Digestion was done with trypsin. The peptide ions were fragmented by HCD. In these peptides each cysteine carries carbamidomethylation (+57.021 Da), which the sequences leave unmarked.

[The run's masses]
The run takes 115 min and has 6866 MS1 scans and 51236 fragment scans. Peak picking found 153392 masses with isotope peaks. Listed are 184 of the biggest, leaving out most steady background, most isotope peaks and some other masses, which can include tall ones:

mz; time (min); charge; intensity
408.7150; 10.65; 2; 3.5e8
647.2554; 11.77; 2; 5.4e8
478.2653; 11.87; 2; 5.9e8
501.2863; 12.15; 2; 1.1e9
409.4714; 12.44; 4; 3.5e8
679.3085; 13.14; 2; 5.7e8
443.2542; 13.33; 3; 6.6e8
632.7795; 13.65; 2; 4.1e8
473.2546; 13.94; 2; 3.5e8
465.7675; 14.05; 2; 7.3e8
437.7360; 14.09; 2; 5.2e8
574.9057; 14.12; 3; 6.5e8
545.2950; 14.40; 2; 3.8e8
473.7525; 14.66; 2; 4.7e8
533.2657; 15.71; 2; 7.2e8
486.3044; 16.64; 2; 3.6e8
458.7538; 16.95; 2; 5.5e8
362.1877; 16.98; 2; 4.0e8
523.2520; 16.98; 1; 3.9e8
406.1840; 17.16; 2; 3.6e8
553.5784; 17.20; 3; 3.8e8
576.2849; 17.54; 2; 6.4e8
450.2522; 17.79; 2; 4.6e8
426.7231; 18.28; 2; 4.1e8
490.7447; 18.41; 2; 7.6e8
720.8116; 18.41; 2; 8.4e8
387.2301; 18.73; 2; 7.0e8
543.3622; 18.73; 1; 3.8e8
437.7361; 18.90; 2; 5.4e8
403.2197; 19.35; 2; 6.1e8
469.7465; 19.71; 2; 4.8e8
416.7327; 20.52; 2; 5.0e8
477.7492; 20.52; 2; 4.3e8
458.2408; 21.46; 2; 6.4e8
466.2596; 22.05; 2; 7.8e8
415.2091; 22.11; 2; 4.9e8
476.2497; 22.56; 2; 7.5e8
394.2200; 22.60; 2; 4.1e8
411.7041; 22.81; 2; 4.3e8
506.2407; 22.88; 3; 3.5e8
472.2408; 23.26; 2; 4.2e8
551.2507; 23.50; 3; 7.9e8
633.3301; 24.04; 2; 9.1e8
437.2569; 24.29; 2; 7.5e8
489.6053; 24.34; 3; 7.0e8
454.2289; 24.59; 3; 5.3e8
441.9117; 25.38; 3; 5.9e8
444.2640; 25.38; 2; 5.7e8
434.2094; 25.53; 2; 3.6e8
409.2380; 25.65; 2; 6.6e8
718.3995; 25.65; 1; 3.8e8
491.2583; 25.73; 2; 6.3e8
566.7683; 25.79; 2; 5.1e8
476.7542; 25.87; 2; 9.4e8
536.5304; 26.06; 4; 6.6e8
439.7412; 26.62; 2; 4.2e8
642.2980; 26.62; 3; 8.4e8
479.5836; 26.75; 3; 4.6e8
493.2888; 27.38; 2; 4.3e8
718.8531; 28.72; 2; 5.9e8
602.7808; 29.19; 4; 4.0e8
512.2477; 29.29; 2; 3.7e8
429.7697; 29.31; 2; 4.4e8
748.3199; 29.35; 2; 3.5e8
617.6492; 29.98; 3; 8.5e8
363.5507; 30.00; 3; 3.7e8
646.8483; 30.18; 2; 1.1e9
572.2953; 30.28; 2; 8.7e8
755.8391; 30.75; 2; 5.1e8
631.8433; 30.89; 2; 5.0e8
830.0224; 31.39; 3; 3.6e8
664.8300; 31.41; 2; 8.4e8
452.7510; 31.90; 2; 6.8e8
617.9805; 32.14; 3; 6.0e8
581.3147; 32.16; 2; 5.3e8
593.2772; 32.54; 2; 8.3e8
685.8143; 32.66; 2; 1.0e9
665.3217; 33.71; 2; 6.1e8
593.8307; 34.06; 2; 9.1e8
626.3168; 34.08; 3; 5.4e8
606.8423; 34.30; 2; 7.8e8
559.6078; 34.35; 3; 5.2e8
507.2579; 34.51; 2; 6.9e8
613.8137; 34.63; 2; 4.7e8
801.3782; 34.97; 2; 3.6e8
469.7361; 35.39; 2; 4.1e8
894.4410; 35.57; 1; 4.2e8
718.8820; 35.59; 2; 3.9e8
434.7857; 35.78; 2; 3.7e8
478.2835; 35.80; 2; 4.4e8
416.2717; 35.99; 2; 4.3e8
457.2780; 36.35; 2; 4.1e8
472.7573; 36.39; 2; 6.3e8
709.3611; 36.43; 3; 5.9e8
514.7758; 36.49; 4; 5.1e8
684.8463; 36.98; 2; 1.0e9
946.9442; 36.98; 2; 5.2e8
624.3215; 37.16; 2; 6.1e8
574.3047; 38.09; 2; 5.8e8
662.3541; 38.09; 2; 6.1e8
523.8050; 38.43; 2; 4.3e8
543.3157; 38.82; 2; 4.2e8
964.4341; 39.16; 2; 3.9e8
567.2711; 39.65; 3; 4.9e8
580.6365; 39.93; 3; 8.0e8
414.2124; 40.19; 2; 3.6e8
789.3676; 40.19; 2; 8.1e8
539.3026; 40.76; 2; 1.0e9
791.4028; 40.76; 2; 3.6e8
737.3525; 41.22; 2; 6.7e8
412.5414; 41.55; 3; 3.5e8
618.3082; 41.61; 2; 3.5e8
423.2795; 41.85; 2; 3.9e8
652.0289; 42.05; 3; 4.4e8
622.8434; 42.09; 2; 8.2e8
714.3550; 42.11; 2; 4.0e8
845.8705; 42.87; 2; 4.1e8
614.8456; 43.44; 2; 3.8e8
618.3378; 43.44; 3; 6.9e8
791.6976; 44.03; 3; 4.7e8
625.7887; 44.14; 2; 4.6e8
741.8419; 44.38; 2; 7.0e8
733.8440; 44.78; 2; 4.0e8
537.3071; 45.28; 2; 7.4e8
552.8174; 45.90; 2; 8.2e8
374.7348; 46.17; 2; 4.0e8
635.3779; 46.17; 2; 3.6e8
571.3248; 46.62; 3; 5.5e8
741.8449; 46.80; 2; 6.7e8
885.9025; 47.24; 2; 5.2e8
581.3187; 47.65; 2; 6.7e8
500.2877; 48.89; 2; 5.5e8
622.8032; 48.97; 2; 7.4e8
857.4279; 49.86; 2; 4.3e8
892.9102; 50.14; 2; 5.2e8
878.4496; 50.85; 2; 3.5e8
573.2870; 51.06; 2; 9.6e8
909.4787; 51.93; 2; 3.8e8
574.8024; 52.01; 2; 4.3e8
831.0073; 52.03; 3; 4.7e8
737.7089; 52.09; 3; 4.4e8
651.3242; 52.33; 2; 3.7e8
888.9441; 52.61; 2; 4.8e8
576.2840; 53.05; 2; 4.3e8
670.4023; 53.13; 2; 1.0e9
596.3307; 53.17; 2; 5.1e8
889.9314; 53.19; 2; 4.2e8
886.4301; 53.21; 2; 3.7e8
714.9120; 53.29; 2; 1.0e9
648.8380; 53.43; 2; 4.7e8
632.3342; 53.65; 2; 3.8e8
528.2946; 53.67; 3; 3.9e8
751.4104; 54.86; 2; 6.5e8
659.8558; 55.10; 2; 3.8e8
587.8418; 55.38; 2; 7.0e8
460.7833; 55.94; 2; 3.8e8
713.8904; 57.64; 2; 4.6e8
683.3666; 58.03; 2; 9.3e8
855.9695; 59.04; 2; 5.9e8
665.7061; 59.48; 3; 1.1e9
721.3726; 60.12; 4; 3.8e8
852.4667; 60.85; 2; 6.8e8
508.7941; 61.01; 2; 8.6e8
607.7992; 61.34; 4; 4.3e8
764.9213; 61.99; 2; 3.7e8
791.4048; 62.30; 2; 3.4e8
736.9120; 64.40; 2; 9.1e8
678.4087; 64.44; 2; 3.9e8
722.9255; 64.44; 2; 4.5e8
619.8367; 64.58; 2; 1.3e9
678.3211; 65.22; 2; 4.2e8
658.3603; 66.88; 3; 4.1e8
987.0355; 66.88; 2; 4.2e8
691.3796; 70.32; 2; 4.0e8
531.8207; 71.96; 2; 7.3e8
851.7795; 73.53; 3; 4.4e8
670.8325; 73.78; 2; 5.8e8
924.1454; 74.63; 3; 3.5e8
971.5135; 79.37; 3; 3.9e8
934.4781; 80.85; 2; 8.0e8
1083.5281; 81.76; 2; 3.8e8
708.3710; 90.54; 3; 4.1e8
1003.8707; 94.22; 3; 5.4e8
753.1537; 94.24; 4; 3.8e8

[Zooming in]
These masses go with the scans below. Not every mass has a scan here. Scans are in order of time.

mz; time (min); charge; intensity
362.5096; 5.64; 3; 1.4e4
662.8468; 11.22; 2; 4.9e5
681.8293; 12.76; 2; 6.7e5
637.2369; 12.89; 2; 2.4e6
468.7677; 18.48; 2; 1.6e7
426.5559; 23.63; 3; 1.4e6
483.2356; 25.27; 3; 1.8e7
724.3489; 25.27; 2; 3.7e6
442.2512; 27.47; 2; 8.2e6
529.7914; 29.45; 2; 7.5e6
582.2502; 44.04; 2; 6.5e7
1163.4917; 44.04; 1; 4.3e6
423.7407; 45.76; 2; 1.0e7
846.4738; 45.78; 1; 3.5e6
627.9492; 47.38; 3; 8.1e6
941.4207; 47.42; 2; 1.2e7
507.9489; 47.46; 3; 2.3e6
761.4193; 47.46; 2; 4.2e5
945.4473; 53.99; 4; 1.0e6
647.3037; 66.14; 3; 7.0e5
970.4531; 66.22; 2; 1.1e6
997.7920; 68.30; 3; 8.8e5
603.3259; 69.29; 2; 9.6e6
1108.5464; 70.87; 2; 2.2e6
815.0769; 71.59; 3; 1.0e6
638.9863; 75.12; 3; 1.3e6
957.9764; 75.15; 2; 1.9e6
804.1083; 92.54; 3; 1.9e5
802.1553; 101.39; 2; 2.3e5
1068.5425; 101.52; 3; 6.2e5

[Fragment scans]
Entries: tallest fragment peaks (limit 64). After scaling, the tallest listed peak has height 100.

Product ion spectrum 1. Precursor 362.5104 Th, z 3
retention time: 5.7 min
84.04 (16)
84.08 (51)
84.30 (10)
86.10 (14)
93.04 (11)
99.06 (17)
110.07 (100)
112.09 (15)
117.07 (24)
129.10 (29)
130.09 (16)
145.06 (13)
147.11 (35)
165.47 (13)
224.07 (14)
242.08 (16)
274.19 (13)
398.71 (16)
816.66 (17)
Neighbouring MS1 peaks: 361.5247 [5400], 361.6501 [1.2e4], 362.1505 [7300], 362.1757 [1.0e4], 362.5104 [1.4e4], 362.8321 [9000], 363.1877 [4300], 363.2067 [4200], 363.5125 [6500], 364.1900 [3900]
Best candidate: SGSGSERGGYK at M+1
Confidence: 0.75
Ions assigned: 147.11 -> y1 +K; 398.71 -> y7 2+; 145.06 -> b2 +SG; 129.10 -> y1-H2O; 130.09 -> y1-NH3; 117.07 -> a2; 84.04 -> immonium E-H2O; 84.08 -> immonium K-NH3; 112.09 -> immonium R-NH3

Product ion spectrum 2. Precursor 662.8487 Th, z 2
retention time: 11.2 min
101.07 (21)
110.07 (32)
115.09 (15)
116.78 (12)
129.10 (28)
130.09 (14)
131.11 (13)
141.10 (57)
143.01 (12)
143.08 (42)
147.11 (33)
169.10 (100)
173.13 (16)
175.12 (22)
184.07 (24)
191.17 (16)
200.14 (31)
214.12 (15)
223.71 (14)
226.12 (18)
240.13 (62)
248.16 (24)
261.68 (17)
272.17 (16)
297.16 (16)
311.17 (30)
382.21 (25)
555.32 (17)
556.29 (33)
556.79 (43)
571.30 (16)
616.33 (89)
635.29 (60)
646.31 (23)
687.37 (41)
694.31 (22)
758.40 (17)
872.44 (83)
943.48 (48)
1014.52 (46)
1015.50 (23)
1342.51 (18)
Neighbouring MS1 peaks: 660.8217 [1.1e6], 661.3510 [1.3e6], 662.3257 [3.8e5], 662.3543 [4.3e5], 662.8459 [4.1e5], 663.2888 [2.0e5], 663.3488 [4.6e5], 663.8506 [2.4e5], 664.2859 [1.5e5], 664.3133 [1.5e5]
Best candidate: AAAPAAGGAAPAAETK
Confidence: 0.99
Ions assigned: 147.11 -> y1 +K; 248.16 -> y2 +T; 616.33 -> y6; 687.37 -> y7 +A; 758.40 -> y8 +A; 872.44 -> y10 +GG; 943.48 -> y11 +A; 1014.52 -> y12 +A; 556.29 -> y13 2+ +P; 143.08 -> b2 +AA; 214.12 -> b3 +A; 311.17 -> b4 +P; 382.21 -> b5 +A; 129.10 -> y1-H2O; 130.09 -> y1-NH3; 115.09 -> a2; 141.10 -> AP-CO internal; 169.10 -> AP internal; 240.13 -> AAP internal; 297.16 -> PAAG internal; 556.79 -> y13 2+ 13C

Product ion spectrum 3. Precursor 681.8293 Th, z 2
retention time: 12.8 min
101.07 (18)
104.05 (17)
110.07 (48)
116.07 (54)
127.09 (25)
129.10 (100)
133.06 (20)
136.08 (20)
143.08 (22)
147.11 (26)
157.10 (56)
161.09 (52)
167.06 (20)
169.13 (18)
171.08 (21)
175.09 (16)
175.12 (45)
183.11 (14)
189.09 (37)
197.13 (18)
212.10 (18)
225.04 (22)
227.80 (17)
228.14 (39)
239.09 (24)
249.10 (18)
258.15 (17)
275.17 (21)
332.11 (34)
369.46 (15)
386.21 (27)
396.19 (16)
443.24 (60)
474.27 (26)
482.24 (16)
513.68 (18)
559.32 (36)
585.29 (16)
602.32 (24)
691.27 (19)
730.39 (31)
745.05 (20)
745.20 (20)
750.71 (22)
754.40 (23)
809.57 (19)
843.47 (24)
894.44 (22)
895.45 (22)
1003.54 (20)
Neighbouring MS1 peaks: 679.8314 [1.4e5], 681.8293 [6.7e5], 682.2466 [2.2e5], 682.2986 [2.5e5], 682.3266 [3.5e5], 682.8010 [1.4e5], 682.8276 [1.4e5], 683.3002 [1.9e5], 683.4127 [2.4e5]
Best candidate: STDDTLQQAQQK
Confidence: 0.99
Ions assigned: 147.11 -> y1 +K; 275.17 -> y2 +Q; 474.27 -> y4 +AQ; 602.32 -> y5 +Q; 730.39 -> y6 +Q; 843.47 -> y7 +L; 189.09 -> b2 +ST; 129.10 -> y1-H2O; 258.15 -> y2-NH3; 386.21 -> y3-NH3; 171.08 -> b2-H2O; 161.09 -> a2; 332.11 -> TDD internal; 101.07 -> immonium Q

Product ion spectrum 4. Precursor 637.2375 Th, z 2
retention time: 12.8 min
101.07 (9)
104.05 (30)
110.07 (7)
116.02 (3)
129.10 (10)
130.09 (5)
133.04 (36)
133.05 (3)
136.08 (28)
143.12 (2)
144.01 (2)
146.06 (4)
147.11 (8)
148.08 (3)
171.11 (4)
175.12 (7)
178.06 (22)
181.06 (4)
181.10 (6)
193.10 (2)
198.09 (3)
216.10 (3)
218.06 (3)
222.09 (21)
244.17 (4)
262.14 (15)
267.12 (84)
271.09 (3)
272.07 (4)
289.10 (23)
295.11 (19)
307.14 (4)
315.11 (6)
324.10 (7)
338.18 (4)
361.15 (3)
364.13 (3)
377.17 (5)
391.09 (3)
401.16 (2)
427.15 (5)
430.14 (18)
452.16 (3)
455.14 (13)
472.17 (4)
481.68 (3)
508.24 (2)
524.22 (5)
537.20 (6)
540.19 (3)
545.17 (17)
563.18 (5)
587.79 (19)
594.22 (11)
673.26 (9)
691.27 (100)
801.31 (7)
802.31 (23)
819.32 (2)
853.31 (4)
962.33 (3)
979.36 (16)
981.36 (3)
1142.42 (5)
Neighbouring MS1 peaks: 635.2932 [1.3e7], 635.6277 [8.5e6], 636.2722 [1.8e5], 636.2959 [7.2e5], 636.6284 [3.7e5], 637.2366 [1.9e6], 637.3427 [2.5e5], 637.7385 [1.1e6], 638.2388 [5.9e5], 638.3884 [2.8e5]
Best candidate: MYCQPGCDDK
Confidence: 0.99
Ions assigned: 147.11 -> y1 +K; 262.14 -> y2 +D; 377.17 -> y3 +D; 537.20 -> y4 +C; 594.22 -> y5 +G; 691.27 -> y6 +P; 819.32 -> y7 +Q; 979.36 -> y8 +C; 1142.42 -> y9 +Y; 295.11 -> b2 +MY; 455.14 -> b3 +C; 129.10 -> y1-H2O; 130.09 -> y1-NH3; 289.10 -> y5-NH3 2+; 673.26 -> y6-H2O; 801.31 -> y7-H2O; 802.31 -> y7-NH3; 401.16 -> y7-H2O 2+; 962.33 -> y8-NH3; 481.68 -> y8-NH3 2+; 267.12 -> a2; 427.15 -> a3; 218.06 -> GC internal; 315.11 -> PGC internal; 324.10 -> YC internal; 391.09 -> CDD internal; 430.14 -> PGCD internal; 452.16 -> YCQ internal; 545.17 -> PGCDD internal; 101.07 -> immonium Q; 104.05 -> immonium M; 133.04 -> immonium C(cam); 136.08 -> immonium Y

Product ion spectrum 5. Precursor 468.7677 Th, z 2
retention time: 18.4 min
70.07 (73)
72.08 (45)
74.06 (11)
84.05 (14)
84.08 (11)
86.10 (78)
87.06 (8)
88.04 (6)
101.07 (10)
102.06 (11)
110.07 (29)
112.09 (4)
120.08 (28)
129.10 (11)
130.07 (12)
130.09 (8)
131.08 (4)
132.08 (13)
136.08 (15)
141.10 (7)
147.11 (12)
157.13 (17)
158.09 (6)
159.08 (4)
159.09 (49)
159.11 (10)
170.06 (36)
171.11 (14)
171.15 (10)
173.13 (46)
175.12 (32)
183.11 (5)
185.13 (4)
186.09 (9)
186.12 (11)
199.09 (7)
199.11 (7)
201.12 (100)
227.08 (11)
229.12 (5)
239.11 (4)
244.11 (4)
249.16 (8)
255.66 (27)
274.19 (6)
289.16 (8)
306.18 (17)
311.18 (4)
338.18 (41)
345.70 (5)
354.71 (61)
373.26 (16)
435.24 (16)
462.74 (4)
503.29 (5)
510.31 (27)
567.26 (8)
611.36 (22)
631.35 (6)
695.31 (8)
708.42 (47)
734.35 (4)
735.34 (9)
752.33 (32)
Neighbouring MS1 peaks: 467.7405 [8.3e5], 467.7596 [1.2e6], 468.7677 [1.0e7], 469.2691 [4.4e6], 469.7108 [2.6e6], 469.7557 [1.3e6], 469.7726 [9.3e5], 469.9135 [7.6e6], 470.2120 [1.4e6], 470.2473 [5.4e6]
Best candidate: DLPTHVVR
Confidence: 0.99
Ions assigned: 175.12 -> y1 +R; 274.19 -> y2 +V; 373.26 -> y3 +V; 510.31 -> y4 +H; 255.66 -> y4 2+; 611.36 -> y5 +T; 306.18 -> y5 2+; 708.42 -> y6 +P; 354.71 -> y6 2+; 229.12 -> b2 +DL; 158.09 -> y1-NH3; 345.70 -> y6-H2O 2+; 88.04 -> a1; 201.12 -> a2; 171.11 -> PT-CO internal; 199.11 -> PT internal; 239.11 -> TH internal; 338.18 -> THV internal; 435.24 -> PTHV internal; 70.07 -> immonium P; 72.08 -> immonium V; 74.06 -> immonium T; 86.10 -> immonium L/I; 110.07 -> immonium H; 112.09 -> immonium R-NH3

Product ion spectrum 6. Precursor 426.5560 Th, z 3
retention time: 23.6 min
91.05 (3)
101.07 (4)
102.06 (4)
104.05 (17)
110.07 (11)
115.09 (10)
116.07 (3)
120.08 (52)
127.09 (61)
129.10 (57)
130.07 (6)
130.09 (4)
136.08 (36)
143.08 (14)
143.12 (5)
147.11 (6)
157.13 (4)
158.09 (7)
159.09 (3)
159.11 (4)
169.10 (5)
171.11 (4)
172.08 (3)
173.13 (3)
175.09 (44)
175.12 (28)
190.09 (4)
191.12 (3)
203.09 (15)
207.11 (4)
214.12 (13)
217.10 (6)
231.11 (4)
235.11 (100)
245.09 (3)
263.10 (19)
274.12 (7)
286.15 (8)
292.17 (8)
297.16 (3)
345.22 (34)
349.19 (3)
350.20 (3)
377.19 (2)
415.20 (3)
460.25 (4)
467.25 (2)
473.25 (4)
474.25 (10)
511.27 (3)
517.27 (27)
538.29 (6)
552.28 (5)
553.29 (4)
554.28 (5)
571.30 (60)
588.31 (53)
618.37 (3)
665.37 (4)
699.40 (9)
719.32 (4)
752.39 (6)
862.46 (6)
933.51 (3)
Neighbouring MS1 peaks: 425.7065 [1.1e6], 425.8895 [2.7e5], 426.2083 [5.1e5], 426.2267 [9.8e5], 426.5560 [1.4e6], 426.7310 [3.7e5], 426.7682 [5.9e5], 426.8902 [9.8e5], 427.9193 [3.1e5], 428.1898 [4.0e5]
Best candidate: AMAAAYKPPAMR
Confidence: 0.99
Ions assigned: 175.12 -> y1 +R; 377.19 -> y3 +AM; 474.25 -> y4 +P; 571.30 -> y5 +P; 286.15 -> y5 2+; 699.40 -> y6 +K; 350.20 -> y6 2+; 862.46 -> y7 +Y; 467.25 -> y8 2+ +A; 538.29 -> y10 2+ +AA; 203.09 -> b2 +AM; 274.12 -> b3 +A; 552.28 -> b11 2+; 158.09 -> y1-NH3; 554.28 -> y5-NH3; 175.09 -> a2; 214.12 -> AAA internal; 104.05 -> immonium M; 136.08 -> immonium Y
Probable second peptide in the scan: DFAGDGIR, 2+, precursor 425.71. Ions: 263.10 -> b2; 345.22 -> y3; 460.25 -> y4; 517.27 -> y5; 588.31 -> y6

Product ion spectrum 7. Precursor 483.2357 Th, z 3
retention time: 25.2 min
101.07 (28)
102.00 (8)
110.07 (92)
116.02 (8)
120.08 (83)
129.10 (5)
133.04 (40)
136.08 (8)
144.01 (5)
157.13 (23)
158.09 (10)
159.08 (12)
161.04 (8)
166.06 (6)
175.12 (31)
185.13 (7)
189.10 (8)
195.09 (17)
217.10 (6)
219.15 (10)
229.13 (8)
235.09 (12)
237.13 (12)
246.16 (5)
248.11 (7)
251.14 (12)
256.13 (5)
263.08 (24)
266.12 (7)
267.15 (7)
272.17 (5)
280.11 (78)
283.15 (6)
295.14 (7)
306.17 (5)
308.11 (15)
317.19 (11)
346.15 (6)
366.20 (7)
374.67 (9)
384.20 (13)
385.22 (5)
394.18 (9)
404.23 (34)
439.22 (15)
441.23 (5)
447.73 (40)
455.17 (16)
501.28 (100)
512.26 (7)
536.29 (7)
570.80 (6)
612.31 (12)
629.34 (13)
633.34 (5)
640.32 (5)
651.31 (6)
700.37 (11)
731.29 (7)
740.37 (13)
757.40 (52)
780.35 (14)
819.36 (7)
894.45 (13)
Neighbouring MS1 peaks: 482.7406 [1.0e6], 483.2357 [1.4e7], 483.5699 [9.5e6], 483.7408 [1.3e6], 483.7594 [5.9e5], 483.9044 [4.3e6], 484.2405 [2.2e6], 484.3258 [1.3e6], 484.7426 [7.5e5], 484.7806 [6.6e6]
Best candidate: CFFVHGAQPSAAR
Confidence: 0.99
Ions assigned: 175.12 -> y1 +R; 246.16 -> y2 +A; 317.19 -> y3 +A; 404.23 -> y4 +S; 501.28 -> y5 +P; 251.14 -> y5 2+; 629.34 -> y6 +Q; 700.37 -> y7 +A; 757.40 -> y8 +G; 894.45 -> y9 +H; 447.73 -> y9 2+; 570.80 -> y11 2+ +FV; 308.11 -> b2 +CF; 455.17 -> b3 +F; 346.15 -> b5 2+ +VH; 374.67 -> b6 2+ +G; 819.36 -> b7 +A; 158.09 -> y1-NH3; 229.13 -> y2-NH3; 612.31 -> y6-NH3; 306.17 -> y6-H2O 2+; 740.37 -> y8-NH3; 439.22 -> y9-NH3 2+; 133.04 -> a1; 280.11 -> a2; 159.08 -> SA internal; 195.09 -> HG internal; 237.13 -> VH internal; 256.13 -> PSA internal; 266.12 -> HGA internal; 267.15 -> FF-CO internal; 295.14 -> FF internal; 384.20 -> FVH internal; 394.18 -> HGAQ internal; 441.23 -> FVHG internal; 101.07 -> immonium Q; 110.07 -> immonium H; 120.08 -> immonium F

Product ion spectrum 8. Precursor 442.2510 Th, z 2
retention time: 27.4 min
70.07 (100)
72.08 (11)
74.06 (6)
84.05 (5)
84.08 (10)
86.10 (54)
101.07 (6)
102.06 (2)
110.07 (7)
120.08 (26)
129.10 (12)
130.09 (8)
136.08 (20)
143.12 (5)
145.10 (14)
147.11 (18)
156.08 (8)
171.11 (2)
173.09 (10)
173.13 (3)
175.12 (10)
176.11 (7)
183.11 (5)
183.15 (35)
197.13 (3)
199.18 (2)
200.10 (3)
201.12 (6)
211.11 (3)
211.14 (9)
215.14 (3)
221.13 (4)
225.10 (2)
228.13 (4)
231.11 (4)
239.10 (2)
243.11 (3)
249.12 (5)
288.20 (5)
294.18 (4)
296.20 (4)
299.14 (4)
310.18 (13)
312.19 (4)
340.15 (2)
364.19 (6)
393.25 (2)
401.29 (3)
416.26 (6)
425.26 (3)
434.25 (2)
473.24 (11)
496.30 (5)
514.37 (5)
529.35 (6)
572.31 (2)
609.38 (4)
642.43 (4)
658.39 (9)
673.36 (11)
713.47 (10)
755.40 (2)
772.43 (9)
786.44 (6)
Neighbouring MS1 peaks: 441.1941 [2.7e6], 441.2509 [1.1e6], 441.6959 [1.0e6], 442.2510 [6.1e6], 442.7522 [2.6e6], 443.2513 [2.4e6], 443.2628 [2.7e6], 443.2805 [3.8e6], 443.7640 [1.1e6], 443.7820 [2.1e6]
Best candidate: PLTVYYK
Confidence: 0.99
Ions assigned: 147.11 -> y1 +K; 310.18 -> y2 +Y; 473.24 -> y3 +Y; 572.31 -> y4 +V; 673.36 -> y5 +T; 786.44 -> y6 +L; 211.14 -> b2 +PL; 312.19 -> b3 +T; 129.10 -> y1-H2O; 130.09 -> y1-NH3; 294.18 -> b3-H2O; 393.25 -> b4-H2O; 183.15 -> a2; 173.13 -> TV-CO internal; 183.11 -> TV-H2O internal; 197.13 -> LT-H2O internal; 201.12 -> TV internal; 215.14 -> LT internal; 364.19 -> TVY internal; 70.07 -> immonium P; 72.08 -> immonium V; 74.06 -> immonium T; 84.08 -> immonium K-NH3; 86.10 -> immonium L/I; 136.08 -> immonium Y

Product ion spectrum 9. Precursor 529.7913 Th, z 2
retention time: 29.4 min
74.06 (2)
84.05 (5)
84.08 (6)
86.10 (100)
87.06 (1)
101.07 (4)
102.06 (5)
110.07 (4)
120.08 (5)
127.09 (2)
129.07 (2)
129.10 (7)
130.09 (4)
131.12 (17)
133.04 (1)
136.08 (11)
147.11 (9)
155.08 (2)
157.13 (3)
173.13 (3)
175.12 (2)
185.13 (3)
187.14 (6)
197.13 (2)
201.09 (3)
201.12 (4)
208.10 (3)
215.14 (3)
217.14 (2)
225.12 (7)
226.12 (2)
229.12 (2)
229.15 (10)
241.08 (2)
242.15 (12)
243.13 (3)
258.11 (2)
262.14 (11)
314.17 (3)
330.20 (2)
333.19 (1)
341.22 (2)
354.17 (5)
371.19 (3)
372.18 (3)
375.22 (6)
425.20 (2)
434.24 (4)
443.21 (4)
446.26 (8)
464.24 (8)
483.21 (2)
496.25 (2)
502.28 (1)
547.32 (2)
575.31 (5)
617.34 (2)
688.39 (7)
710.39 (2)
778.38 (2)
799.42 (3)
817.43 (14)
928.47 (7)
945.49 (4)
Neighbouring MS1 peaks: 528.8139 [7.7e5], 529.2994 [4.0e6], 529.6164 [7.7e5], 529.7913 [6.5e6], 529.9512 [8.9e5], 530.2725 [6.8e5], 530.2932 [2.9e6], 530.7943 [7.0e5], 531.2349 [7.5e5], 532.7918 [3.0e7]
Best candidate: IQELEAIDK
Confidence: 0.99
Ions assigned: 147.11 -> y1 +K; 262.14 -> y2 +D; 375.22 -> y3 +I; 446.26 -> y4 +A; 575.31 -> y5 +E; 688.39 -> y6 +L; 817.43 -> y7 +E; 945.49 -> y8 +Q; 242.15 -> b2 +IQ; 371.19 -> b3 +E; 129.10 -> y1-H2O; 130.09 -> y1-NH3; 799.42 -> y7-H2O; 928.47 -> y8-NH3; 464.24 -> y8-H2O 2+; 225.12 -> b2-NH3; 354.17 -> b3-NH3; 157.13 -> AI-CO internal; 185.13 -> AI internal; 201.09 -> EA internal; 201.12 -> ID-CO internal; 215.14 -> EL-CO internal; 229.12 -> ID internal; 243.13 -> EL internal; 258.11 -> QE internal; 314.17 -> LEA internal; 372.18 -> ELE internal; 443.21 -> ELEA internal; 84.05 -> immonium E-H2O; 84.08 -> immonium K-NH3; 86.10 -> immonium L/I; 101.07 -> immonium Q; 102.06 -> immonium E

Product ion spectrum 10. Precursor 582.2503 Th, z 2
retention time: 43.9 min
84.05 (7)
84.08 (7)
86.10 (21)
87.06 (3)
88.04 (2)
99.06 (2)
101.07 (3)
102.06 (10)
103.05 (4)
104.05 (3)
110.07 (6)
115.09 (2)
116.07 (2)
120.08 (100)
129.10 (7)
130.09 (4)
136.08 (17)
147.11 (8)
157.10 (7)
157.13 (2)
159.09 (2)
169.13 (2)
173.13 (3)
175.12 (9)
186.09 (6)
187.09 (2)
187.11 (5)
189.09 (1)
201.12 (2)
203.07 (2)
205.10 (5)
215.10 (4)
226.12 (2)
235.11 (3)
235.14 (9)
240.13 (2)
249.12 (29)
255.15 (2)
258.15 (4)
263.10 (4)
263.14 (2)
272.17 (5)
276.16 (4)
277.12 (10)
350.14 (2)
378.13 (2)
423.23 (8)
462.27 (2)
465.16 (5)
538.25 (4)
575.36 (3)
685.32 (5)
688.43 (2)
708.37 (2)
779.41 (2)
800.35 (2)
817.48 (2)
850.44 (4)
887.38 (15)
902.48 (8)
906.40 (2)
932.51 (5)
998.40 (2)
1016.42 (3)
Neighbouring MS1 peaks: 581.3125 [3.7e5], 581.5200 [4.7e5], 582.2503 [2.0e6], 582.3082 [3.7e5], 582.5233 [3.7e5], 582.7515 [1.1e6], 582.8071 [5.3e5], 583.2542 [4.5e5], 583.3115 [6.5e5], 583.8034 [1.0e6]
Best candidate: FESDFDFEK
Confidence: 0.99
Ions assigned: 147.11 -> y1 +K; 276.16 -> y2 +E; 423.23 -> y3 +F; 538.25 -> y4 +D; 685.32 -> y5 +F; 800.35 -> y6 +D; 887.38 -> y7 +S; 1016.42 -> y8 +E; 277.12 -> b2 +FE; 129.10 -> y1-H2O; 130.09 -> y1-NH3; 258.15 -> y2-H2O; 998.40 -> y8-H2O; 249.12 -> a2; 203.07 -> SD internal; 235.11 -> DF-CO internal; 263.10 -> DF internal; 350.14 -> SDF internal; 378.13 -> DFD internal; 465.16 -> SDFD internal; 84.05 -> immonium E-H2O; 84.08 -> immonium K-NH3; 88.04 -> immonium D; 102.06 -> immonium E; 120.08 -> immonium F

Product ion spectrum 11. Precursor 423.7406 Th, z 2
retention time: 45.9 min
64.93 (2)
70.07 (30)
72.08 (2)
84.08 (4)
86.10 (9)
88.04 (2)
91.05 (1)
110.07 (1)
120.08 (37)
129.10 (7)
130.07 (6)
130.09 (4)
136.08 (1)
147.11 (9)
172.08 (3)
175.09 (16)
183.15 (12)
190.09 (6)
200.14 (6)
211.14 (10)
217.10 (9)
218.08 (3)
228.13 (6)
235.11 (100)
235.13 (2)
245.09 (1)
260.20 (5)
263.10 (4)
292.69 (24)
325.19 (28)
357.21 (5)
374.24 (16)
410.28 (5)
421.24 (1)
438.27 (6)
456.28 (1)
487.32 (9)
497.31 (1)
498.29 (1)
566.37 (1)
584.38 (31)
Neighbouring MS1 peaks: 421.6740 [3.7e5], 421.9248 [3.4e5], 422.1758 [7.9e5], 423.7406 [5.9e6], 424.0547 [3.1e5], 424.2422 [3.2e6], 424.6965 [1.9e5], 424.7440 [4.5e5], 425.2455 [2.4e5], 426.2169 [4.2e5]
Best candidate: DFPINLK
Confidence: 0.99
Ions assigned: 147.11 -> y1 +K; 260.20 -> y2 +L; 374.24 -> y3 +N; 487.32 -> y4 +I; 584.38 -> y5 +P; 292.69 -> y5 2+; 263.10 -> b2 +DF; 129.10 -> y1-H2O; 130.09 -> y1-NH3; 357.21 -> y3-NH3; 245.09 -> b2-H2O; 88.04 -> a1; 235.11 -> a2; 183.15 -> PI-CO internal; 200.14 -> IN-CO internal; 211.14 -> PI internal; 228.13 -> IN internal; 325.19 -> PIN internal; 438.27 -> PINL internal; 70.07 -> immonium P; 84.08 -> immonium K-NH3; 86.10 -> immonium L/I; 120.08 -> immonium F

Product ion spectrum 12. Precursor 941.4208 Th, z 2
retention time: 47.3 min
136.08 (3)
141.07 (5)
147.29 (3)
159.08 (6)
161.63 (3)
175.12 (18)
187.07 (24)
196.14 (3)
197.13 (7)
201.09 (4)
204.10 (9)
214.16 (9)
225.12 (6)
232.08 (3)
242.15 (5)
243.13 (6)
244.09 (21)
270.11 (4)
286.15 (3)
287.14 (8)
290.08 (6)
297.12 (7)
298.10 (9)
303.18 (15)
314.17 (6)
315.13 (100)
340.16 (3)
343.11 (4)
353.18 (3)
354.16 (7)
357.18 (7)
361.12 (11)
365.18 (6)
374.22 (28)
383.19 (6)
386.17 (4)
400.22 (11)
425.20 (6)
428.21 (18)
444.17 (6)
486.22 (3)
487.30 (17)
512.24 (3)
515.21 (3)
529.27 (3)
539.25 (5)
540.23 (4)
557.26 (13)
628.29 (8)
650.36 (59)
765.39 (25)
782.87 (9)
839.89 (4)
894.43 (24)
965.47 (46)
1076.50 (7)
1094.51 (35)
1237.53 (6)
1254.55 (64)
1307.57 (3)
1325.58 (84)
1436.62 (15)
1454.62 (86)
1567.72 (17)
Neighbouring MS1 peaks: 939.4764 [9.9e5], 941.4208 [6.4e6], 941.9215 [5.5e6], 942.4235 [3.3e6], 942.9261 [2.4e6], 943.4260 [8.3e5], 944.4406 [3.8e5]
Best candidate: ADQIEACEAEDYLAQR
Confidence: 0.99
Ions assigned: 175.12 -> y1 +R; 303.18 -> y2 +Q; 374.22 -> y3 +A; 487.30 -> y4 +L; 650.36 -> y5 +Y; 765.39 -> y6 +D; 894.43 -> y7 +E; 965.47 -> y8 +A; 1094.51 -> y9 +E; 1254.55 -> y10 +C; 1325.58 -> y11 +A; 1454.62 -> y12 +E; 1567.72 -> y13 +I; 187.07 -> b2 +AD; 315.13 -> b3 +Q; 428.21 -> b4 +I; 557.26 -> b5 +E; 628.29 -> b6 +A; 286.15 -> y2-NH3; 357.18 -> y3-NH3; 1076.50 -> y9-H2O; 1237.53 -> y10-NH3; 1307.57 -> y11-H2O; 1436.62 -> y12-H2O; 297.12 -> b3-H2O; 298.10 -> b3-NH3; 539.25 -> b5-H2O; 540.23 -> b5-NH3; 159.08 -> a2; 287.14 -> a3; 400.22 -> a4; 201.09 -> EA internal; 214.16 -> QI-CO internal; 225.12 -> IE-H2O internal; 232.08 -> AC internal; 242.15 -> QI internal; 243.13 -> IE internal; 244.09 -> DQ internal; 290.08 -> CE internal; 314.17 -> IEA internal; 343.11 -> EAC-H2O internal; 361.12 -> EAC internal; 486.22 -> DQIE internal; 136.08 -> immonium Y

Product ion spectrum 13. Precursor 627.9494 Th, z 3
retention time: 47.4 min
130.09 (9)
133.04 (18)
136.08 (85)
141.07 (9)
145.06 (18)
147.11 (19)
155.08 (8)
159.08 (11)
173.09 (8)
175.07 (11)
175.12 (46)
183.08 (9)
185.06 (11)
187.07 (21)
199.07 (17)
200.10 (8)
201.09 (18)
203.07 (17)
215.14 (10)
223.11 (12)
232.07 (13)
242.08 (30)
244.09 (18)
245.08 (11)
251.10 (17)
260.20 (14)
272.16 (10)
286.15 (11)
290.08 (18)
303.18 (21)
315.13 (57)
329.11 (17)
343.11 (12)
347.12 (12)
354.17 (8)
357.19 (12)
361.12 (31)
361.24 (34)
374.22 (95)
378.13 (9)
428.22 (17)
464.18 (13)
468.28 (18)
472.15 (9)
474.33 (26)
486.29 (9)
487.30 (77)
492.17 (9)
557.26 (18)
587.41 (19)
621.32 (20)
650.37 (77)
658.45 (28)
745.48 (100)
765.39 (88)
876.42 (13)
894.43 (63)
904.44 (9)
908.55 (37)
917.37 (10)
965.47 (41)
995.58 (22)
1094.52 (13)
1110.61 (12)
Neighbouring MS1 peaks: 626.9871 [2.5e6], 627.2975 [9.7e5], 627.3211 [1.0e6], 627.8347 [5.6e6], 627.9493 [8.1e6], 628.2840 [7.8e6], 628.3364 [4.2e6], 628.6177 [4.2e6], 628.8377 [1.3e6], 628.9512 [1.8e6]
Same neutral mass as scan 12, in a different charge state and at about the same time. The peaks in common include scan 12's y2, y3, y4, y5, y6, y7, y8 and y9.
Best candidate: ADQIEACEAEDYLAQR
Confidence: 0.99
Ions assigned: 175.12 -> y1 +R; 303.18 -> y2 +Q; 374.22 -> y3 +A; 487.30 -> y4 +L; 650.37 -> y5 +Y; 765.39 -> y6 +D; 894.43 -> y7 +E; 965.47 -> y8 +A; 1094.52 -> y9 +E; 187.07 -> b2 +AD; 315.13 -> b3 +Q; 428.22 -> b4 +I; 557.26 -> b5 +E; 917.37 -> b8 +ACE; 286.15 -> y2-NH3; 357.19 -> y3-NH3; 876.42 -> y7-H2O; 159.08 -> a2; 173.09 -> EA-CO internal; 183.08 -> EA-H2O internal; 200.10 -> AQ internal; 201.09 -> EA internal; 232.07 -> AC internal; 244.09 -> DQ internal; 245.08 -> ED internal; 343.11 -> EAC-H2O internal; 361.12 -> EAC internal; 133.04 -> immonium C(cam); 136.08 -> immonium Y
Probable second peptide in the scan: GSDSYSAILTIK, 2+, precursor 627.84. Ions: 145.06 -> b2; 147.11 -> y1; 260.20 -> y2; 347.12 -> b4; 361.24 -> y3; 474.33 -> y4; 587.41 -> y5; 658.45 -> y6; 745.48 -> y7; 908.55 -> y8; 995.58 -> y9; 1110.61 -> y10

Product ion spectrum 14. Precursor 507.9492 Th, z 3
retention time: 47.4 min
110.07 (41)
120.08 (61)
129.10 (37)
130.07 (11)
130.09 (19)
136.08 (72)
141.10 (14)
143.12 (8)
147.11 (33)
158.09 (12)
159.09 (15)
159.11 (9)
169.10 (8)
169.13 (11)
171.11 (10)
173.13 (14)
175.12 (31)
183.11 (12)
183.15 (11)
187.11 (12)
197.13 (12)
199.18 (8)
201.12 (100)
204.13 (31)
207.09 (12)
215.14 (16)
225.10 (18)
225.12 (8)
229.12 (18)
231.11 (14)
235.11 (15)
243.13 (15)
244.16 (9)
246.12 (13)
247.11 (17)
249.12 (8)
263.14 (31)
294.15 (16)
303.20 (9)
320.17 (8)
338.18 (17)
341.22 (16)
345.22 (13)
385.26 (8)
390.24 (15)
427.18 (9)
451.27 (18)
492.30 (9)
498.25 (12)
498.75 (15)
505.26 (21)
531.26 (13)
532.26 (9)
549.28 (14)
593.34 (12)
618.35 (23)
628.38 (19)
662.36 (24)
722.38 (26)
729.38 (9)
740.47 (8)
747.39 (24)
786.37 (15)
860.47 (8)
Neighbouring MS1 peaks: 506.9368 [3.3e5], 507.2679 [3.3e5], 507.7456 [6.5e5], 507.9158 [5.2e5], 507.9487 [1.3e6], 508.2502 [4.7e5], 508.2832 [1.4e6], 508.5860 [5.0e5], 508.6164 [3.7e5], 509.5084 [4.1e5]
Best candidate: NPHSIIIELDSVGK
Confidence: 0.99
Ions assigned: 147.11 -> y1 +K; 204.13 -> y2 +G; 303.20 -> y3 +V; 390.24 -> y4 +S; 505.26 -> y5 +D; 618.35 -> y6 +L; 747.39 -> y7 +E; 860.47 -> y8 +I; 549.28 -> b5; 662.36 -> b6 +I; 129.10 -> y1-H2O; 130.09 -> y1-NH3; 187.11 -> y2-NH3; 729.38 -> y7-H2O; 532.26 -> b5-NH3; 320.17 -> HSI-H2O internal; 338.18 -> HSI internal; 451.27 -> HSII internal; 110.07 -> immonium H

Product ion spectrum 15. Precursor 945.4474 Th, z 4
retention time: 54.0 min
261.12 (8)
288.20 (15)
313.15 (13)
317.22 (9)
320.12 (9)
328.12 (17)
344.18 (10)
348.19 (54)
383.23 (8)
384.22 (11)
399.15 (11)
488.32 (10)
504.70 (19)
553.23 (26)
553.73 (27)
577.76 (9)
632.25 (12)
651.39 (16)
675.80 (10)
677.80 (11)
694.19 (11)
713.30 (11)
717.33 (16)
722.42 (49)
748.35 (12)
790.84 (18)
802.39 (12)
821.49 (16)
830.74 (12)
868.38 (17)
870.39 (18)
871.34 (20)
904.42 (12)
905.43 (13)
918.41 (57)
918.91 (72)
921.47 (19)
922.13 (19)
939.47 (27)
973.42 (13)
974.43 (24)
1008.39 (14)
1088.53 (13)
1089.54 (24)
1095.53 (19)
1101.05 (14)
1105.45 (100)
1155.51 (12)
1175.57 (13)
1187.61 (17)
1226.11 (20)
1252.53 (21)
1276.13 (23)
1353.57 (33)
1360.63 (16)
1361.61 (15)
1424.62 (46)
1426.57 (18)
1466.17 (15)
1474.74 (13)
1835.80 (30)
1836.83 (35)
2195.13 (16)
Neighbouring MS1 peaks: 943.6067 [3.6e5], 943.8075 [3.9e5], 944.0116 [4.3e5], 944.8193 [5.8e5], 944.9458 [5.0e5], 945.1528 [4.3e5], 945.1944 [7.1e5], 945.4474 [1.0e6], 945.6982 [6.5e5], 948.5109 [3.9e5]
Best candidate: TFVVNTNAPLHSNGFDVQPSAGVATFPHCSNYGDR at M+2
Confidence: 0.55
Runners-up: TFVVNTNAPLHSN[+0.9840]GFDVQPSAGVATFPHCSNYGDR at M+1 (0.30)
The 1 Da shift has two readings: isotope or deamidation.
Ions assigned for the first candidate: 871.34 -> y7; 1008.39 -> y8 +H; 504.70 -> y8 2+; 1105.45 -> y9 +P; 553.23 -> y9 2+; 1252.53 -> y10 +F; 1353.57 -> y11 +T; 1424.62 -> y12 +A; 790.84 -> y14 2+ +GV; 1835.80 -> y17 +PSA; 918.41 -> y17 2+; 348.19 -> b3 +TFV; 973.42 -> y18-H2O 2+; 313.15 -> QPS internal; 320.12 -> GFD internal; 553.73 -> y9 2+ 13C; 918.91 -> y17 2+ 13C

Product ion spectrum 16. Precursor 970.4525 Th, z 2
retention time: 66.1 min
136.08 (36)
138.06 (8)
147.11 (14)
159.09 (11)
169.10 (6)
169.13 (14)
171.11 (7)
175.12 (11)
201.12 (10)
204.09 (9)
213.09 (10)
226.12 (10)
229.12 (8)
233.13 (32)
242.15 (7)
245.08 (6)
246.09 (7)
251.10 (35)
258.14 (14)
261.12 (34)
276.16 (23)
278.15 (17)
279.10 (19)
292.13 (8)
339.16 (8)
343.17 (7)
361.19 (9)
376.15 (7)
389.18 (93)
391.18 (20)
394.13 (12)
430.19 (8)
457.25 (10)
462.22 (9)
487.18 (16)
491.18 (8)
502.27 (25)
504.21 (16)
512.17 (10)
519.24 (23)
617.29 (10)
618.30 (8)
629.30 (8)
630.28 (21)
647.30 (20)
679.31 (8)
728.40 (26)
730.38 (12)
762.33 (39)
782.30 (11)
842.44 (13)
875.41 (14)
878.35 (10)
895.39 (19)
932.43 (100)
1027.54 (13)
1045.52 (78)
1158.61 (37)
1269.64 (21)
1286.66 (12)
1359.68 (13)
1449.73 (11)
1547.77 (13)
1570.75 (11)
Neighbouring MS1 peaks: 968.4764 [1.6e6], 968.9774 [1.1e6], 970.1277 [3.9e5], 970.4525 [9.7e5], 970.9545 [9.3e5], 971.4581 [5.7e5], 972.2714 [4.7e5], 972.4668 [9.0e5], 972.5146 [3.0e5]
Best candidate: DYDPYQILGLDQGADEK
Confidence: 0.99
Ions assigned: 147.11 -> y1 +K; 276.16 -> y2 +E; 391.18 -> y3 +D; 462.22 -> y4 +A; 519.24 -> y5 +G; 647.30 -> y6 +Q; 762.33 -> y7 +D; 875.41 -> y8 +L; 932.43 -> y9 +G; 1045.52 -> y10 +L; 1158.61 -> y11 +I; 1286.66 -> y12 +Q; 1449.73 -> y13 +Y; 279.10 -> b2 +DY; 394.13 -> b3 +D; 491.18 -> b4 +P; 782.30 -> b6 +YQ; 895.39 -> b7 +I; 258.14 -> y2-H2O; 630.28 -> y6-NH3; 1269.64 -> y12-NH3; 878.35 -> b7-NH3; 251.10 -> a2; 171.11 -> LG internal; 201.12 -> LD-CO internal; 213.09 -> DP internal; 229.12 -> LD internal; 233.13 -> PY-CO internal; 242.15 -> QI internal; 245.08 -> DE internal; 261.12 -> PY internal; 292.13 -> YQ internal; 376.15 -> YDP internal; 389.18 -> PYQ internal; 502.27 -> PYQI internal; 504.21 -> DPYQ internal; 136.08 -> immonium Y

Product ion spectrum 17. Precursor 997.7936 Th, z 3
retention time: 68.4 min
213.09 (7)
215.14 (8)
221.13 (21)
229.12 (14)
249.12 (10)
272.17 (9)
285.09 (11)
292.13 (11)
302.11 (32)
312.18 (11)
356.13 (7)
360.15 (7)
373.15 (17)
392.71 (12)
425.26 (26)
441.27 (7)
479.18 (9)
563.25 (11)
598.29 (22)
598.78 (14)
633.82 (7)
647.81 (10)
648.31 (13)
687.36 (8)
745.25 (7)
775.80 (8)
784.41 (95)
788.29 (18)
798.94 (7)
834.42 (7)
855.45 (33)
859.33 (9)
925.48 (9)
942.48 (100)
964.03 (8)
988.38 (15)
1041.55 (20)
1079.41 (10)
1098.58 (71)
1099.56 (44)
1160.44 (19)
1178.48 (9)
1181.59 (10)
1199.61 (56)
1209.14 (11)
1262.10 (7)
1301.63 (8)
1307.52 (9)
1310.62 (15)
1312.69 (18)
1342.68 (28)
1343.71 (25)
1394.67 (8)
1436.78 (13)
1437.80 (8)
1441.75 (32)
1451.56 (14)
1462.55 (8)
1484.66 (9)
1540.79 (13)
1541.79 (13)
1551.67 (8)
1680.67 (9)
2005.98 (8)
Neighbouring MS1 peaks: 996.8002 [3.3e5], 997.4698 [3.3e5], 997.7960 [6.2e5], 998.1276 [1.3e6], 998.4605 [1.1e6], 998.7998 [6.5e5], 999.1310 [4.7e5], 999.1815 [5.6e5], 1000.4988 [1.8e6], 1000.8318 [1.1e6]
Best candidate: WDAPDCGSVGDYQVELTGVSAPFDIHR
Confidence: 0.99
Ions assigned: 312.18 -> y2 +HR; 425.26 -> y3 +I; 687.36 -> y5 +FD; 784.41 -> y6 +P; 392.71 -> y6 2+; 855.45 -> y7 +A; 942.48 -> y8 +S; 1041.55 -> y9 +V; 1098.58 -> y10 +G; 1199.61 -> y11 +T; 1312.69 -> y12 +L; 1441.75 -> y13 +E; 1540.79 -> y14 +V; 302.11 -> b2 +WD; 373.15 -> b3 +A; 745.25 -> b6 +PDC; 988.38 -> b9 +GSV; 1160.44 -> b11 +GD; 1451.56 -> b13 +YQ; 1181.59 -> y11-H2O; 213.09 -> PD internal; 215.14 -> LT internal; 229.12 -> VE internal; 292.13 -> YQ internal; 360.15 -> PFD internal; 1541.79 -> y14 13C

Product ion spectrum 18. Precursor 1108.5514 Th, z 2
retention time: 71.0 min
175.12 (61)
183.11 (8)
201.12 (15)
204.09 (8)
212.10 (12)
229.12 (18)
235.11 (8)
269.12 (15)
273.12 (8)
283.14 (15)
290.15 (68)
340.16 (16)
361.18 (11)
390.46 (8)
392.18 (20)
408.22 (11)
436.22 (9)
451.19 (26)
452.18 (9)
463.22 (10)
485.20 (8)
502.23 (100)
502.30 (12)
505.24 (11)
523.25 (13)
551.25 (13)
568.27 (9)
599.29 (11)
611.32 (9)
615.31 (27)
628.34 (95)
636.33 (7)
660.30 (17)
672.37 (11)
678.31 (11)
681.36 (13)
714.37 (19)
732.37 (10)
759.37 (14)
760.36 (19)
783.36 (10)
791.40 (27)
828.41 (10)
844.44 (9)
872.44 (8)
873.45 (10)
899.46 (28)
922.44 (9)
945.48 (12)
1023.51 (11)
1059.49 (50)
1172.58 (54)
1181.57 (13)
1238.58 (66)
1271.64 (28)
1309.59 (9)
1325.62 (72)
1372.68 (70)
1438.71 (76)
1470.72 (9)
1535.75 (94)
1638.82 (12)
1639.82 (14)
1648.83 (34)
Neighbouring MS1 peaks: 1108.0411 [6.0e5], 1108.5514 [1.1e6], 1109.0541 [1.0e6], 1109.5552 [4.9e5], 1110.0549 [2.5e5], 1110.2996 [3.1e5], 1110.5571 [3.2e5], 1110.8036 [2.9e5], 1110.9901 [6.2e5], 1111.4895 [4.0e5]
Best candidate: VEGPNALYTVLCGQVLPDDR
Confidence: 0.90
Ions assigned: 175.12 -> y1 +R; 290.15 -> y2 +D; 502.23 -> y4 +PD; 615.31 -> y5 +L; 714.37 -> y6 +V; 899.46 -> y8 +GQ; 1059.49 -> y9 +C; 1172.58 -> y10 +L; 1271.64 -> y11 +V; 636.33 -> y11 2+; 1372.68 -> y12 +T; 1535.75 -> y13 +Y; 1648.83 -> y14 +L; 229.12 -> b2 +VE; 568.27 -> b6; 681.36 -> b7 +L; 945.48 -> b9 +YT; 273.12 -> y2-NH3; 485.20 -> y4-NH3; 759.37 -> y13-H2O 2+; 551.25 -> b6-NH3; 201.12 -> a2; 212.10 -> PN internal; 269.12 -> GPN internal; 283.14 -> PNA internal; 340.16 -> GPNA internal
Probable second peptide in the scan: DLYANTVLSGGTTMYPGIADR, 2+, precursor 1108.04. Ions: 361.18 -> y3; 392.18 -> b3; 463.22 -> b4; 628.34 -> y6; 678.31 -> b6; 791.40 -> y7; 1181.57 -> y11; 1238.58 -> y12; 1325.62 -> y13; 1438.71 -> y14; 1638.82 -> y16

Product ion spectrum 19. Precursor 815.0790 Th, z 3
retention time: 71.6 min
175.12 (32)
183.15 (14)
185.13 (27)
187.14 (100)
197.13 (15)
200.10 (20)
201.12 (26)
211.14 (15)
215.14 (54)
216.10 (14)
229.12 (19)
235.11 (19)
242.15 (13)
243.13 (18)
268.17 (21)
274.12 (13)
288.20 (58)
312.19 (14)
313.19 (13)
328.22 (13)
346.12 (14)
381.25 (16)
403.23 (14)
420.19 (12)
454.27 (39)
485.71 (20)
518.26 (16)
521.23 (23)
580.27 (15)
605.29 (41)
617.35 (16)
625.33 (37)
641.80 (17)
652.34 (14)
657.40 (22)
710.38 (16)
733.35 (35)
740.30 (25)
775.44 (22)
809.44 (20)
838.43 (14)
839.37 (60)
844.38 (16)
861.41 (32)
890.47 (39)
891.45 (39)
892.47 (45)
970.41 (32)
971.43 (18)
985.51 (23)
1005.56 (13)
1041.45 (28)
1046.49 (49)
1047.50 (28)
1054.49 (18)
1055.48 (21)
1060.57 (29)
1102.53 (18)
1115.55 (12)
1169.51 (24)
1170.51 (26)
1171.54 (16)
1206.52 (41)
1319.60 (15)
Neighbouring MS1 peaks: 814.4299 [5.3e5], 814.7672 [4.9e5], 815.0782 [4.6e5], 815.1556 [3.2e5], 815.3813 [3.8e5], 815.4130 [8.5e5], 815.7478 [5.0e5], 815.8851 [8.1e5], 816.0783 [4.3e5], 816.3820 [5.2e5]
Best candidate: TIPLGLEDLATLCGQQQSDDLR
Confidence: 0.99
Ions assigned: 175.12 -> y1 +R; 288.20 -> y2 +L; 403.23 -> y3 +D; 518.26 -> y4 +D; 605.29 -> y5 +S; 733.35 -> y6 +Q; 861.41 -> y7 +Q; 1046.49 -> y9 +GQ; 1206.52 -> y10 +C; 1319.60 -> y11 +L; 215.14 -> b2 +TI; 312.19 -> b3 +P; 844.38 -> y7-NH3; 197.13 -> b2-H2O; 1005.56 -> b10-H2O; 187.14 -> a2; 268.17 -> PLG internal; 346.12 -> CGQ internal; 381.25 -> IPLG internal

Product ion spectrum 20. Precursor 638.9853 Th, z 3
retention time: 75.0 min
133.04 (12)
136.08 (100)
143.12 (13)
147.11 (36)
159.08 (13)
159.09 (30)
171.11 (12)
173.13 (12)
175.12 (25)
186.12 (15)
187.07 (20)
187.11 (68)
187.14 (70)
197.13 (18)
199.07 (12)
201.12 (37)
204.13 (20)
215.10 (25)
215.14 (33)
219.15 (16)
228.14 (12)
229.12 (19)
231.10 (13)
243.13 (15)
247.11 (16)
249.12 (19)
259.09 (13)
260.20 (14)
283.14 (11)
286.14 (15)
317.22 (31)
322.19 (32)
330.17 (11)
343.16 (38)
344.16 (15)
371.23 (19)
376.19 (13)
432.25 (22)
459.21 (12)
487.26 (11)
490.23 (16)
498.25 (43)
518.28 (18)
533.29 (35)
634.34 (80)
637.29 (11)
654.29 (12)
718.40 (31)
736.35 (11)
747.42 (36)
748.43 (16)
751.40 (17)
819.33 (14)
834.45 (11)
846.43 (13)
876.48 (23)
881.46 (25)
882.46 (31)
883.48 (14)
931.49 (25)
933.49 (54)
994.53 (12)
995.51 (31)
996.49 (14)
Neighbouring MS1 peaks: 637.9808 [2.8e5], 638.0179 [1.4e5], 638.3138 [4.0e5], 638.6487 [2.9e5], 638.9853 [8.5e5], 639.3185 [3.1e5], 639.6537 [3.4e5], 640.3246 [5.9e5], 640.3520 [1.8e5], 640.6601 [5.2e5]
Best candidate: DVQFYTEVGEITTDLGK
Confidence: 0.99
Ions assigned: 147.11 -> y1 +K; 204.13 -> y2 +G; 317.22 -> y3 +L; 432.25 -> y4 +D; 533.29 -> y5 +T; 634.34 -> y6 +T; 747.42 -> y7 +I; 876.48 -> y8 +E; 933.49 -> y9 +G; 215.10 -> b2 +DV; 343.16 -> b3 +Q; 490.23 -> b4 +F; 186.12 -> y2-H2O; 187.11 -> a2; 286.14 -> EVG internal; 330.17 -> TEV internal; 136.08 -> immonium Y

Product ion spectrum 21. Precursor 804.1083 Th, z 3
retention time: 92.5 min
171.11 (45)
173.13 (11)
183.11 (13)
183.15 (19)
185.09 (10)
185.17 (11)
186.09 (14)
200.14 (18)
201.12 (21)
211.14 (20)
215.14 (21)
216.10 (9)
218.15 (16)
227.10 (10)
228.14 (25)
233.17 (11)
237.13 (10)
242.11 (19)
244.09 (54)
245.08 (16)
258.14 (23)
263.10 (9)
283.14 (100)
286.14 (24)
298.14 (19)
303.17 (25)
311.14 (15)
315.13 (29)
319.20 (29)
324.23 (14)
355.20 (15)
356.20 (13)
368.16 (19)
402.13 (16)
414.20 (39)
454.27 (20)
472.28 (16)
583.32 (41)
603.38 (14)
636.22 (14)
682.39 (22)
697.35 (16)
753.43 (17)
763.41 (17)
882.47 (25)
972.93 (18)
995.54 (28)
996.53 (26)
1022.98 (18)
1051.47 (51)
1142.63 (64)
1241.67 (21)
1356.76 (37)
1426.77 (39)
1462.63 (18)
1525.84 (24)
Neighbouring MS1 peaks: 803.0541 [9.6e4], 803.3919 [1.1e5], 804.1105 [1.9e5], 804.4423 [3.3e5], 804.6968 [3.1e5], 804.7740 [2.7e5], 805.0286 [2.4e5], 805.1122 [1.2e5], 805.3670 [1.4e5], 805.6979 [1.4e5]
Best candidate: VADQVASTLVANVFLEAVHEAVK
Confidence: 0.98
Ions assigned: 583.32 -> y5; 682.39 -> y6 +V; 753.43 -> y7 +A; 882.47 -> y8 +E; 995.54 -> y9 +L; 1142.63 -> y10 +F; 1426.77 -> y13 +ANV; 1525.84 -> y14 +V; 763.41 -> y14 2+; 171.11 -> b2 +VA; 286.14 -> b3 +D; 414.20 -> b4 +Q; 258.14 -> a3; 315.13 -> ADQ internal

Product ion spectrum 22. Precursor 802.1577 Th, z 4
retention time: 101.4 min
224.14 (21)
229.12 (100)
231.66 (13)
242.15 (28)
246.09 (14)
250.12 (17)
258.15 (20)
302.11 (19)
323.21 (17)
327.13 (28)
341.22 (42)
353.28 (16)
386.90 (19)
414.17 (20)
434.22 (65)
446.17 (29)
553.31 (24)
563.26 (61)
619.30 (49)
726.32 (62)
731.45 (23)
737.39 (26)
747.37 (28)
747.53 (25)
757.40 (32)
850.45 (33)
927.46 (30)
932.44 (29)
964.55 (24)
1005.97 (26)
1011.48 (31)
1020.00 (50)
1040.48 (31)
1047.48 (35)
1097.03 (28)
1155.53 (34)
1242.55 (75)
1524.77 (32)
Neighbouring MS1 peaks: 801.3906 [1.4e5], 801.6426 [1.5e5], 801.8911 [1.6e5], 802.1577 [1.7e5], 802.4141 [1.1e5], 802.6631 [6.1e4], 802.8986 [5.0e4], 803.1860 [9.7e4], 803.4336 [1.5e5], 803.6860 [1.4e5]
Best candidate: DIVPILSPNDLIISGWDISDSNLYEAMGR at M+2
Confidence: 0.85
Ions assigned: 434.22 -> y4; 563.26 -> y5 +E; 726.32 -> y6 +Y; 1040.48 -> y9 +SNL; 1242.55 -> y11 +SD; 229.12 -> b2 +DI; 258.15 -> ISG internal; 327.13 -> PND internal; 446.17 -> SGWD internal

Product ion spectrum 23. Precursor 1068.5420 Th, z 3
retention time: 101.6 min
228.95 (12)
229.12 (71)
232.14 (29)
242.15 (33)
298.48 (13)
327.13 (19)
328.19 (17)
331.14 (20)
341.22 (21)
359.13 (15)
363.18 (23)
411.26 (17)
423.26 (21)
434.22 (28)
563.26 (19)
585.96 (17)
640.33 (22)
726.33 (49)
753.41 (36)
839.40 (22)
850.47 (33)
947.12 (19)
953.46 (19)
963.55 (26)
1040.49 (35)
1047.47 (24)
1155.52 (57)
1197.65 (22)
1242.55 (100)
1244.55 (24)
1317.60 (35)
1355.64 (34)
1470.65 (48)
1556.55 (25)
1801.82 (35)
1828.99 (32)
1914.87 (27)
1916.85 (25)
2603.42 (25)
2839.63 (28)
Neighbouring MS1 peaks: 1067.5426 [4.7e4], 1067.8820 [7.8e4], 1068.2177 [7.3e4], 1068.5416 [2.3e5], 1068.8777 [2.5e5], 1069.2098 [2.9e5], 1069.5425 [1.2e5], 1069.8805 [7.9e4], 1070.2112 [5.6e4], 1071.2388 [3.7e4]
Best candidate: DIVPILSPNDLIISGWDISDSNLYEAMGR
Confidence: 0.99
Ions assigned: 232.14 -> y2 +GR; 363.18 -> y3 +M; 434.22 -> y4 +A; 563.26 -> y5 +E; 726.33 -> y6 +Y; 839.40 -> y7 +L; 953.46 -> y8 +N; 1040.49 -> y9 +S; 1155.52 -> y10 +D; 1242.55 -> y11 +S; 1355.64 -> y12 +I; 1470.65 -> y13 +D; 229.12 -> b2 +DI; 328.19 -> b3 +V; 327.13 -> PND internal; 331.14 -> SGW internal; 359.13 -> GWD internal

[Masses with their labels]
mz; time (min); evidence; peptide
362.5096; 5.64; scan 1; SGSGSERGGYK at M+1 (uncertain)
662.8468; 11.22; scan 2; AAAPAAGGAAPAAETK
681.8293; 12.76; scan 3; STDDTLQQAQQK
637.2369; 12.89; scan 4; MYCQPGCDDK
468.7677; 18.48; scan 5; DLPTHVVR
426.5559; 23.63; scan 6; AMAAAYKPPAMR
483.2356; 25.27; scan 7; CFFVHGAQPSAAR
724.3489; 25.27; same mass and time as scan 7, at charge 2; CFFVHGAQPSAAR
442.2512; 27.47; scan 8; PLTVYYK
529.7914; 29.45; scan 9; IQELEAIDK
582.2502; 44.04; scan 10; FESDFDFEK
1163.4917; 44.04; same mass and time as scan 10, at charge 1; FESDFDFEK
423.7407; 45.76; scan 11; DFPINLK
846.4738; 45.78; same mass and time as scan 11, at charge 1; DFPINLK
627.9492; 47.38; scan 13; ADQIEACEAEDYLAQR
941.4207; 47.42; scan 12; ADQIEACEAEDYLAQR
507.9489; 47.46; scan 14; NPHSIIIELDSVGK
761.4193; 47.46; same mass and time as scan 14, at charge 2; NPHSIIIELDSVGK
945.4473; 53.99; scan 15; TFVVNTNAPLHSNGFDVQPSAGVATFPHCSNYGDR at M+2 (uncertain)
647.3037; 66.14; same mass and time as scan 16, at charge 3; DYDPYQILGLDQGADEK
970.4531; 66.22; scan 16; DYDPYQILGLDQGADEK
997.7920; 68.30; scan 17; WDAPDCGSVGDYQVELTGVSAPFDIHR
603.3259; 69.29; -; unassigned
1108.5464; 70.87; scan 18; VEGPNALYTVLCGQVLPDDR
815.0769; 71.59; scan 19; TIPLGLEDLATLCGQQQSDDLR
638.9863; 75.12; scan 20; DVQFYTEVGEITTDLGK
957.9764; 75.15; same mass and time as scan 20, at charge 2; DVQFYTEVGEITTDLGK
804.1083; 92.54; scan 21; VADQVASTLVANVFLEAVHEAVK
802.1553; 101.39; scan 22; DIVPILSPNDLIISGWDISDSNLYEAMGR at M+2
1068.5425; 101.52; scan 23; DIVPILSPNDLIISGWDISDSNLYEAMGR